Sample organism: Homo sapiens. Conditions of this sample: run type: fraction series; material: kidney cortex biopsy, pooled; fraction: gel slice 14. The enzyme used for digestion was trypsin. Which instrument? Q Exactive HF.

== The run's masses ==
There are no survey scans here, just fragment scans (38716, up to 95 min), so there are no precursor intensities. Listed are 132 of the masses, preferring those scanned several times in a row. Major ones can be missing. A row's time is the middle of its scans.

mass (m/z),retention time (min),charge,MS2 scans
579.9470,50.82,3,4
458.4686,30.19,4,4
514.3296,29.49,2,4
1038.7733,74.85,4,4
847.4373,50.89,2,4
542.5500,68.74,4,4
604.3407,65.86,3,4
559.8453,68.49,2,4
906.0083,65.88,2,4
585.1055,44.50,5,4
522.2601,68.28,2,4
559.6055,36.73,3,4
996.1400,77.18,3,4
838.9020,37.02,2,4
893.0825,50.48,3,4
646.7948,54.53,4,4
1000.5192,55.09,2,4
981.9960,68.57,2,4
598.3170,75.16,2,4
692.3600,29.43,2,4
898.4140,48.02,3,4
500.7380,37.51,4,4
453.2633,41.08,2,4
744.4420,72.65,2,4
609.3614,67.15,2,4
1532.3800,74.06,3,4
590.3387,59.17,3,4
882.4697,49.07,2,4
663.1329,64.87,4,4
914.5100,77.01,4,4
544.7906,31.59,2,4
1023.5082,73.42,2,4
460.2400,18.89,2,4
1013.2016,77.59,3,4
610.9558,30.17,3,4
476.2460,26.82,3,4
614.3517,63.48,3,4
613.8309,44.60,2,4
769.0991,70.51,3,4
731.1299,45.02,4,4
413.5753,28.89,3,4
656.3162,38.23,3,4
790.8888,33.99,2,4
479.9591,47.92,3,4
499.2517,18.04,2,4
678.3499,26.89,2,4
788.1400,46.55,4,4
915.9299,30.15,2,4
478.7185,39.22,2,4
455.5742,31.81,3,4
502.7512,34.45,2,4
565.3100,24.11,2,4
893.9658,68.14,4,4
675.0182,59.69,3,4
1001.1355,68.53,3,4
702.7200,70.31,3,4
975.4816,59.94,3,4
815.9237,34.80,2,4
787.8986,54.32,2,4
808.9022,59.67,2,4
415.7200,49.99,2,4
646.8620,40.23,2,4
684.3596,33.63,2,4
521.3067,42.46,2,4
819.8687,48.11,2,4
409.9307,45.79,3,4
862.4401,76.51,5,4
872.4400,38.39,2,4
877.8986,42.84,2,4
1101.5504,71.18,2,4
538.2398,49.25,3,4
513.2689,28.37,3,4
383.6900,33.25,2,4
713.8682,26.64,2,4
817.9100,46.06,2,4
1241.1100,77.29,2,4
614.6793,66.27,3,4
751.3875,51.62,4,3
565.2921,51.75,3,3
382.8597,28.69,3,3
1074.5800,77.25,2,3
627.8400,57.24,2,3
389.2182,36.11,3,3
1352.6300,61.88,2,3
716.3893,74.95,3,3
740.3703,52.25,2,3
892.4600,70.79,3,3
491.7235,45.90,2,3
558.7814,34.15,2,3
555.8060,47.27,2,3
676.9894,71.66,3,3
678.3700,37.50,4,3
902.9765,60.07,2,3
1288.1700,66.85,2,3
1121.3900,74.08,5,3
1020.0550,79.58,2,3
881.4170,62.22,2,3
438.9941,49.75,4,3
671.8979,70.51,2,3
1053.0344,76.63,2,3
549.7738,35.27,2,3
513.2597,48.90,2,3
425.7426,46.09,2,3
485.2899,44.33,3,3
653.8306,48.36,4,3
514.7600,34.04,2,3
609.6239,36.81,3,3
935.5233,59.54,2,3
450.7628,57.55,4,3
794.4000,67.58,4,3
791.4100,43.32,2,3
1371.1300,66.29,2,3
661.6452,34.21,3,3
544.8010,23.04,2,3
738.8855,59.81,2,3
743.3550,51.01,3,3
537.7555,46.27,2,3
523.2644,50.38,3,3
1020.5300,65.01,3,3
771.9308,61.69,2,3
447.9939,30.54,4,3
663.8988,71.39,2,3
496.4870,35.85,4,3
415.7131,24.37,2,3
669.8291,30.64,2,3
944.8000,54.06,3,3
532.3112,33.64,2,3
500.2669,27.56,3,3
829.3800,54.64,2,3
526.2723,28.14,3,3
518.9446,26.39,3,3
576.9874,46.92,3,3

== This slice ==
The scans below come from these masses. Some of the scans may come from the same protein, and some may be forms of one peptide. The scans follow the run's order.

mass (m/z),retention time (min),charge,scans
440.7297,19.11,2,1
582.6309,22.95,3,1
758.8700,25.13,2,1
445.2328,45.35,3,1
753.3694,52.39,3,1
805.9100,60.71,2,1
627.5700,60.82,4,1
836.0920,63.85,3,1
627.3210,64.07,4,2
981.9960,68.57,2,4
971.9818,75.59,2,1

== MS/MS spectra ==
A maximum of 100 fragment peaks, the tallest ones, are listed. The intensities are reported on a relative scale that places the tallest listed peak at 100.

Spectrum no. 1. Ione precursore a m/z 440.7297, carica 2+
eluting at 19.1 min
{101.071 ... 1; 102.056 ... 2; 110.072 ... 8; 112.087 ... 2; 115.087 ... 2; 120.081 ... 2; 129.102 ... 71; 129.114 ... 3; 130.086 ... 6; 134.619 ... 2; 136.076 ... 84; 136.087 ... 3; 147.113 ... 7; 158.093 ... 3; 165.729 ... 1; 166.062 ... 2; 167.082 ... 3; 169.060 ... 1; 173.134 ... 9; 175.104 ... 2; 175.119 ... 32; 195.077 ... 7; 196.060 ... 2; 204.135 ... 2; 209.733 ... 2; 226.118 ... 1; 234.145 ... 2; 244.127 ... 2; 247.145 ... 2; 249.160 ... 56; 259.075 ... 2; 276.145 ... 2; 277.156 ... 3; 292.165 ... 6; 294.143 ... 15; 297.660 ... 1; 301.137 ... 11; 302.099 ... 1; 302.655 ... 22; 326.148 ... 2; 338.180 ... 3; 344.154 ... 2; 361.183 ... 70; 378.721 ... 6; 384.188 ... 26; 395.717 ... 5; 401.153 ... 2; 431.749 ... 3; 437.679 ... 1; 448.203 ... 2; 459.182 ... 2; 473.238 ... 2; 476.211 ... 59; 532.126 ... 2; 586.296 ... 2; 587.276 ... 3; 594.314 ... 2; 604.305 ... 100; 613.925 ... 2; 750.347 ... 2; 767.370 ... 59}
Fragment annotation:
175.12: y1 +R
361.18: y3 +GE
476.21: y4 +D
604.31: y5 +K
302.66: y5²⁺
767.37: y6 +Y
384.19: y6²⁺
277.16: b2 +IY
158.09: y1-NH3
344.15: y3-NH3
459.18: y4-NH3
586.30: y5-H2O
587.28: y5-NH3
294.14: y5-NH3²⁺
750.35: y6-NH3
249.16: a2
244.13: int(KD)
292.17: int(YK)
302.10: int(DGE)
102.06: imm(E)
112.09: imm(R-NH3)
129.11: imm(R)
136.08: imm(Y)
Assignment: IYKDGER
Estimated confidence: high

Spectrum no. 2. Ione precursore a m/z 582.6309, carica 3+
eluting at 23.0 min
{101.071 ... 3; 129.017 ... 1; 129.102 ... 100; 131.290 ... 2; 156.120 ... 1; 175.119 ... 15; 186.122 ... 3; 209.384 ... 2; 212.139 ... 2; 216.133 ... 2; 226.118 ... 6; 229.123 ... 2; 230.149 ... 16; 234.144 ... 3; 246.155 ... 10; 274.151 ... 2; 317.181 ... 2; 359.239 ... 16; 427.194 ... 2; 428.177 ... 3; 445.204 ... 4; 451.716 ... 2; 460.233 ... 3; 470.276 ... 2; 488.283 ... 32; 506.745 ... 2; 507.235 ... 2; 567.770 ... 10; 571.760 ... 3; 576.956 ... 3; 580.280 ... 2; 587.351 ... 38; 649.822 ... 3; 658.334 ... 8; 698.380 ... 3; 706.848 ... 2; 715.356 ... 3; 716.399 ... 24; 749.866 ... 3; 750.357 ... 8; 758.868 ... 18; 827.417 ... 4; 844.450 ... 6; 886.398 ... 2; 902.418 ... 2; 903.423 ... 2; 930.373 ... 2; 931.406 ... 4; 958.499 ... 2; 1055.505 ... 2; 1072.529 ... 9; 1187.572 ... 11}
Fragment annotation:
175.12: y1 +R
246.16: y2 +A
359.24: y3 +I
488.28: y4 +E
587.35: y5 +V
716.40: y6 +E
844.45: y7 +Q
958.50: y8 +N
1072.53: y10 +GG
1187.57: y11 +D
658.33: y12²⁺ +K
715.36: y13²⁺ +N
758.87: y14²⁺ +S
230.15: b2 +TK
317.18: b3 +S
902.42: b9
451.72: b9²⁺
580.28: b11²⁺ +QE
470.28: y4-H2O
698.38: y6-H2O
827.42: y7-NH3
1055.51: y10-NH3
649.82: y12-NH3²⁺
706.85: y13-NH3²⁺
749.87: y14-H2O²⁺
750.36: y14-NH3²⁺
212.14: b2-H2O
506.75: b10-H2O²⁺
507.24: b10-NH3²⁺
571.76: b11-NH3²⁺
576.96: p-NH3³⁺
216.13: int(KS)
445.20: int(SNKD)
101.07: imm(Q)
903.42: b9 iso1
Assignment: TKSNKDGGNQEVEIAR
Estimated confidence: high

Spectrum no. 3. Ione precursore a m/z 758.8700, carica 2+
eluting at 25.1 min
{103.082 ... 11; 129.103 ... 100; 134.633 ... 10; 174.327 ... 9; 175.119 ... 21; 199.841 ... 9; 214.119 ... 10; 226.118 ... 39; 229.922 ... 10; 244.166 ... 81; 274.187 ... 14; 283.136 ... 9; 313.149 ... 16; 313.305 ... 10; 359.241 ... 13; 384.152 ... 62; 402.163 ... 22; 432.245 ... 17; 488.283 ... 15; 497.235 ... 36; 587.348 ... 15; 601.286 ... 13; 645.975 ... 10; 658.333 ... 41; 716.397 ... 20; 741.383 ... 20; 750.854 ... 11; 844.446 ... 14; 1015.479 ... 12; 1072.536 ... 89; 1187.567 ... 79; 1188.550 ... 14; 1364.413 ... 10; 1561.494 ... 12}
Relative to scan 2, the neutral mass is about 229.15 Da lighter. Recurring here: scan 2's y3, y4, y5, y6, y7, y10, y11 and y12²⁺.
Fragment annotation:
175.12: y1 +R
359.24: y3 +IA
488.28: y4 +E
587.35: y5 +V
716.40: y6 +E
844.45: y7 +Q
1072.54: y10 +GGN
1187.57: y11 +D
658.33: y12²⁺ +K
313.15: b3-NH3
Assignment: SNKDGGNQEVEIAR
Estimated confidence: high

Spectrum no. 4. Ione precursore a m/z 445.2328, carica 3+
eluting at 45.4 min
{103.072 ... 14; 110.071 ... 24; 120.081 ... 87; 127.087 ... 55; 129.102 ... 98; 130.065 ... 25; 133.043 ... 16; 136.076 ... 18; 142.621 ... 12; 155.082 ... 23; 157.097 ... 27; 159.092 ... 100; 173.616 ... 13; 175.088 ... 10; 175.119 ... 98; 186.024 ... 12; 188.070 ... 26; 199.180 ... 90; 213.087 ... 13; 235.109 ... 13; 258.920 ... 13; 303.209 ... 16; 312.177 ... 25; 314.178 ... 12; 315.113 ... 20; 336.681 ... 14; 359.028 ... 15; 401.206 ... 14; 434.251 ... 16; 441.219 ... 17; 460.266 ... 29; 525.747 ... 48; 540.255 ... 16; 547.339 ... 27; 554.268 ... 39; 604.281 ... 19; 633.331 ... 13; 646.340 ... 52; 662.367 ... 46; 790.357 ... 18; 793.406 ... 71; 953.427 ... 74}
Fragment annotation:
175.12: y1 +R
303.21: y2 +K
434.25: y3 +M
547.34: y4 +I
662.37: y5 +D
793.41: y6 +M
953.43: y7 +C(cam)
525.75: y8²⁺ +P
554.27: y9²⁺ +G
199.18: a2
315.11: int(GPC(cam))
133.04: imm(C(cam))
Assignment: LLGPC(cam)MDIMKR
Estimated confidence: high

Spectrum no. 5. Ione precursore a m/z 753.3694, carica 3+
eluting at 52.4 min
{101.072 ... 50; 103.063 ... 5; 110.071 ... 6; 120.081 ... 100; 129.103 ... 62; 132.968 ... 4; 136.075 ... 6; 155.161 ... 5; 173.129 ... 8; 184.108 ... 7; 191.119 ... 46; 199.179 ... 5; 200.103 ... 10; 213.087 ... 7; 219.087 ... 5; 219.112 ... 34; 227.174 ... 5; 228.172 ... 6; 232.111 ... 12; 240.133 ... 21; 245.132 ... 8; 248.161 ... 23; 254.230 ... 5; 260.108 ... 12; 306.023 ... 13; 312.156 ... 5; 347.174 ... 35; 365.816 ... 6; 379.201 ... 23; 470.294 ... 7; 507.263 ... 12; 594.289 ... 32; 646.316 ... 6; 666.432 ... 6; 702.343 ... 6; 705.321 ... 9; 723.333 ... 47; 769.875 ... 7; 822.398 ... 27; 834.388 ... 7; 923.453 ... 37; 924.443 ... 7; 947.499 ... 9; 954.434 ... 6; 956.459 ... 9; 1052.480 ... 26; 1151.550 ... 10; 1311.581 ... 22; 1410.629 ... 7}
Fragment annotation:
248.16: y2 +TK
379.20: y3 +M
507.26: y5 +GA
594.29: y6 +S
723.33: y7 +E
822.40: y8 +V
923.45: y9 +T
1052.48: y10 +E
1151.55: y11 +V
1311.58: y12 +C(cam)
769.88: y14²⁺ +KV
834.39: y15²⁺ +E
956.46: y17²⁺ +ML
219.11: b2 +FA
347.17: b3 +Q
947.50: b8
129.10: y1-H2O
245.13: y5-H2O²⁺
705.32: y7-H2O
191.12: a2
200.10: int(AQ)
228.17: int(KV)
232.11: int(QM-CO)
260.11: int(QM)
470.29: int(LEKV)
101.07: imm(Q)
120.08: imm(F)
Assignment: FAQMLEKVC(cam)VETVESGAMTK
Estimated confidence: high

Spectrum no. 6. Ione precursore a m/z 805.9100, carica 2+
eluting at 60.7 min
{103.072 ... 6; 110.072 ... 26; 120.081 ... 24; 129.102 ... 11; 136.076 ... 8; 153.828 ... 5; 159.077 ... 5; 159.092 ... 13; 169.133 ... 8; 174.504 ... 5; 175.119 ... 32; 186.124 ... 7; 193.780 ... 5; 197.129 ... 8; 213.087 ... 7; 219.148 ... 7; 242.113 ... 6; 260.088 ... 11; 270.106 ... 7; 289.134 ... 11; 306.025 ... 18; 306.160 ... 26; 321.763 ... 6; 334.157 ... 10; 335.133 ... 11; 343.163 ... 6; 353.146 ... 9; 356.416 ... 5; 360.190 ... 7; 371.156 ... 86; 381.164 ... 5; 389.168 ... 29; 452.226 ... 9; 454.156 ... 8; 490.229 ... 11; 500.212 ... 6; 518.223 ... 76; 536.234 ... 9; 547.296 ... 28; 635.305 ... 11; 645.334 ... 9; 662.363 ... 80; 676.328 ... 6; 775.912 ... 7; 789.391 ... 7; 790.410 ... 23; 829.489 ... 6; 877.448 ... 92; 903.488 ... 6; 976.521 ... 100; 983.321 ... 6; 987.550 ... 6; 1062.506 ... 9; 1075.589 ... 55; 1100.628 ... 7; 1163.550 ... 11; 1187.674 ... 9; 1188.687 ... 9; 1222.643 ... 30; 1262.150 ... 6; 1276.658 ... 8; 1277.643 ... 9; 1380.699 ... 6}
Fragment annotation:
175.12: y1 +R
452.23: y3 +NY
662.36: y5 +PL
790.41: y6 +Q
877.45: y7 +S
976.52: y8 +V
1075.59: y9 +V
1222.64: y10 +F
389.17: b4
536.23: b5 +F
635.31: b6 +V
547.30: y4-H2O
645.33: y5-NH3
213.09: b2-H2O
270.11: b3-H2O
371.16: b4-H2O
518.22: b5-H2O
159.08: int(TG)
120.08: imm(F)
136.08: imm(Y)
Assignment: (ac)-STGTFVVSQPLNYR
Estimated confidence: high

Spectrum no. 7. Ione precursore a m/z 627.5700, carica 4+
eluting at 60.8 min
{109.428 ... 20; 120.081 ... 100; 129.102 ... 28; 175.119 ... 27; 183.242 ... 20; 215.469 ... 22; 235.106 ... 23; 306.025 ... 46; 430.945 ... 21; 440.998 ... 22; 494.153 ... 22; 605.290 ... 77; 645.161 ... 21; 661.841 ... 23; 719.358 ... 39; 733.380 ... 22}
Fragment annotation:
175.12: y1 +R
605.29: y5
733.38: y6 +K
661.84: y11²⁺
719.36: y12²⁺ +D
120.08: imm(F)
Assignment: LNEHFLNTTDFLDTIKSN(deam)LDR
Estimated confidence: medium

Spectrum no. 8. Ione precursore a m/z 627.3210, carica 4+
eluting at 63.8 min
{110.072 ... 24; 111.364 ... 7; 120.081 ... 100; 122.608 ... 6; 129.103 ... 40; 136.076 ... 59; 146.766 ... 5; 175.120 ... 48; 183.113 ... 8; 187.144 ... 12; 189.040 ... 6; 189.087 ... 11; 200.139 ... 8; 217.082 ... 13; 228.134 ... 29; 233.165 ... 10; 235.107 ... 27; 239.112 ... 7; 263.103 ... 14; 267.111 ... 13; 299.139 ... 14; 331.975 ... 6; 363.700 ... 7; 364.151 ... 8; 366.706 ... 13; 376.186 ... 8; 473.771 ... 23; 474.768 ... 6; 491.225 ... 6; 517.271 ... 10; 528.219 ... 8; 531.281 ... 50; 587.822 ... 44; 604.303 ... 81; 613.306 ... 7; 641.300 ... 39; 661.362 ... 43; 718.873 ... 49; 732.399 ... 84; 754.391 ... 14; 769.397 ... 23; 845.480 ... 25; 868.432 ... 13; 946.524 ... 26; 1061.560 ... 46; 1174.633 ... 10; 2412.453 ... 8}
Fragment annotation:
175.12: y1 +R
517.27: y4 +NLD
604.30: y5 +S
732.40: y6 +K
366.71: y6²⁺
845.48: y7 +I
946.52: y8 +T
473.77: y8²⁺
1061.56: y9 +D
531.28: y9²⁺
1174.63: y10 +L
587.82: y10²⁺
661.36: y11²⁺ +F
718.87: y12²⁺ +D
769.40: y13²⁺ +T
228.13: b2 +LN
641.30: b5 +EHF
754.39: b6 +L
868.43: b7 +N
239.11: b4-NH3²⁺
200.14: a2
613.31: a5
189.09: int(TD-CO)
217.08: int(TD)
235.11: int(DF-CO)
263.10: int(DF)
267.11: int(EH)
364.15: int(TDF)
376.19: int(DFL)
528.22: int(NEHF)
110.07: imm(H)
120.08: imm(F)
Assignment: LNEHFLNTTDFLDTIKSNLDR
Estimated confidence: high

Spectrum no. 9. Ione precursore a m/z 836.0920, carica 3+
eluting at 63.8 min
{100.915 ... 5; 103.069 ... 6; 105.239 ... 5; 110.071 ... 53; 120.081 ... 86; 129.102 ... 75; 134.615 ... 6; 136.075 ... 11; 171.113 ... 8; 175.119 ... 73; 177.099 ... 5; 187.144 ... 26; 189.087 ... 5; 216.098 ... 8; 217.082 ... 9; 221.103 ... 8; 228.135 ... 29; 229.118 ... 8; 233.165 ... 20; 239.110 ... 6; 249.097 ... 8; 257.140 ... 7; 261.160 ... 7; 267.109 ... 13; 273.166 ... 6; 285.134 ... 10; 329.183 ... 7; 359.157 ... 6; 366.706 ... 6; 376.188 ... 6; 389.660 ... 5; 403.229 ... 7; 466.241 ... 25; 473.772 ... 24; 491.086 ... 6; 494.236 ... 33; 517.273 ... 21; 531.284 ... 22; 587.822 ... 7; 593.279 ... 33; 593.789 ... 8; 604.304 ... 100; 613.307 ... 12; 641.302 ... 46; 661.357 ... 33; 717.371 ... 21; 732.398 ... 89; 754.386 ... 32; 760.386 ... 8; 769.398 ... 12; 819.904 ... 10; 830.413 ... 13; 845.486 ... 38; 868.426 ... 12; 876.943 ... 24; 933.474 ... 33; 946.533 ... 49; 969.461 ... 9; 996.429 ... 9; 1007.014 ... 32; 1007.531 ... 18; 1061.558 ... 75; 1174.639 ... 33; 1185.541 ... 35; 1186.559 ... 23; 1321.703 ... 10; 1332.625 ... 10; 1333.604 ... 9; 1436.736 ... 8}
Same neutral mass as scan 8, at another charge and at about the same time. The peaks in common include that scan's y8, y8²⁺, y9, y9²⁺, y10, y10²⁺, y11²⁺ and y13²⁺.
Fragment annotation:
175.12: y1 +R
403.23: y3 +LD
517.27: y4 +N
604.30: y5 +S
732.40: y6 +K
366.71: y6²⁺
845.49: y7 +I
946.53: y8 +T
473.77: y8²⁺
1061.56: y9 +D
531.28: y9²⁺
1174.64: y10 +L
587.82: y10²⁺
1321.70: y11 +F
661.36: y11²⁺
1436.74: y12 +D
769.40: y13²⁺ +T
819.90: y14²⁺ +T
876.94: y15²⁺ +N
933.47: y16²⁺ +L
1007.01: y17²⁺ +F
717.37: y18³⁺ +H
228.14: b2 +LN
494.24: b4 +EH
641.30: b5 +F
754.39: b6 +L
868.43: b7 +N
969.46: b8 +T
1185.54: b10 +TD
593.28: b10²⁺
1332.63: b11 +F
760.39: y13-H2O²⁺
239.11: b4-NH3²⁺
329.18: a3
466.24: a4
613.31: a5
830.41: p-NH3³⁺
189.09: int(TD-CO)
216.10: int(NT)
217.08: int(TD)
229.12: int(LD)
233.17: int(FL-CO)
249.10: int(EH-H2O)
257.14: int(HF-CO)
261.16: int(FL)
267.11: int(EH)
285.13: int(HF)
376.19: int(DFL)
110.07: imm(H)
120.08: imm(F)
Assignment: LNEHFLNTTDFLDTIKSNLDR
Estimated confidence: high

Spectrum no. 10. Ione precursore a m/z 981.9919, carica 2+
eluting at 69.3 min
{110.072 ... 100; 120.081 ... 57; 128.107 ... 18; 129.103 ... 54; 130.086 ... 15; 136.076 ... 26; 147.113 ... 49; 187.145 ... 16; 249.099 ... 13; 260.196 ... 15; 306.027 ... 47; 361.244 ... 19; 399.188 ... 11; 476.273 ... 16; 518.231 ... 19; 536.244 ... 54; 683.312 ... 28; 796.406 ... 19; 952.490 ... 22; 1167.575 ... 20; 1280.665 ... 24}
Fragment annotation:
147.11: y1 +K
260.20: y2 +I
361.24: y3 +T
476.27: y4 +D
952.49: y8
1167.58: y10 +NT
1280.67: y11 +L
399.19: b3 +(ac)-LNE
536.24: b4 +H
683.31: b5 +F
796.41: b6 +L
129.10: y1-H2O
130.09: y1-NH3
518.23: b4-H2O
128.11: a1
110.07: imm(H)
120.08: imm(F)
Assignment: (ac)-LNEHFLNTTDFLDTIK
Estimated confidence: fairly high

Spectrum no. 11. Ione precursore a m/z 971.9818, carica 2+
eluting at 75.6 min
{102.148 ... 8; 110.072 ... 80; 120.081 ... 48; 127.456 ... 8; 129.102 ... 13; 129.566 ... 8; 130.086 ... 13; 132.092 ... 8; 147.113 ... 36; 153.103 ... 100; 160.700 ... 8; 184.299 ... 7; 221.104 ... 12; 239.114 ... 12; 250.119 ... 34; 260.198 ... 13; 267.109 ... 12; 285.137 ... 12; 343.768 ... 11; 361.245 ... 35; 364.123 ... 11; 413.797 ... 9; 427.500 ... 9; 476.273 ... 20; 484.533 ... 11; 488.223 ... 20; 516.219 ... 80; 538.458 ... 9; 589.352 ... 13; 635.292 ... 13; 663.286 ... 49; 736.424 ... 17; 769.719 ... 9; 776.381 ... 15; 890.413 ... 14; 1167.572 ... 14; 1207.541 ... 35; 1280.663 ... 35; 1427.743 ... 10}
Compared with scan 10, the neutral mass is about 20.02 Da lighter. Recurring here: that scan's y1, y2, y3, y4, y10 and y11. Shifted by that mass: scan 10's b4 to 516.22, b5 to 663.29, b6 to 776.38.
Fragment annotation:
147.11: y1 +K
260.20: y2 +I
361.25: y3 +T
476.27: y4 +D
589.35: y5 +L
736.42: y6 +F
1167.57: y10
1280.66: y11 +L
1427.74: y12 +F
516.22: b4
663.29: b5 +F
776.38: b6 +L
890.41: b7 +N
1207.54: b10 +TTD
129.10: y1-H2O
130.09: y1-NH3
488.22: a4
635.29: a5
285.14: int(HF)
110.07: imm(H)
120.08: imm(F)
Assignment: LNEHFLNTTDFLDTIK with a sodium ion in place of a proton (+21.982 Da); the site is not settled
Estimated confidence: fairly high

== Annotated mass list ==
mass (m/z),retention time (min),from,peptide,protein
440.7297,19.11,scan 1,IYKDGER,PRKAR2A (or a close relative)
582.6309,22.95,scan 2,TKSNKDGGNQEVEIAR,PRKAR2A
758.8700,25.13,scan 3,SNKDGGNQEVEIAR,PRKAR2A
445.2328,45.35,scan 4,LLGPC(cam)MDIMKR,PRKAR2A
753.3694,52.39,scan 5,FAQMLEKVC(cam)VETVESGAMTK,IDH2
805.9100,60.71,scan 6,(ac)-STGTFVVSQPLNYR,ALDH9A1
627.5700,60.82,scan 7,LNEHFLNTTDFLDTIKSN(deam)LDR (uncertain),"IDH2, if the peptide is right"
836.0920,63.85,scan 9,LNEHFLNTTDFLDTIKSNLDR,IDH2
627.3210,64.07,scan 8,LNEHFLNTTDFLDTIKSNLDR,IDH2
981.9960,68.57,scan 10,(ac)-LNEHFLNTTDFLDTIK,IDH2
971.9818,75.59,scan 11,LNEHFLNTTDFLDTIK with a sodium ion in place of a proton (+21.982 Da); the site is not settled,IDH2

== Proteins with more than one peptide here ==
- Scans 1, 2, 3 and 4: 4 peptides of cAMP-dependent protein kinase type II-alpha regulatory subunit (PRKAR2A, P13861). These scans cover residues 281-287, 314-329 and 370-380 of its 404 residues. 1 of the peptides could also come from a close relative.
- Scans 5, 8, 9, 10 and 11: 3 peptides of Isocitrate dehydrogenase [NADP], mitochondrial (IDH2, P48735). These scans cover residues 394-413 and 427-447 of its 452 residues. Scan 7 may belong here too.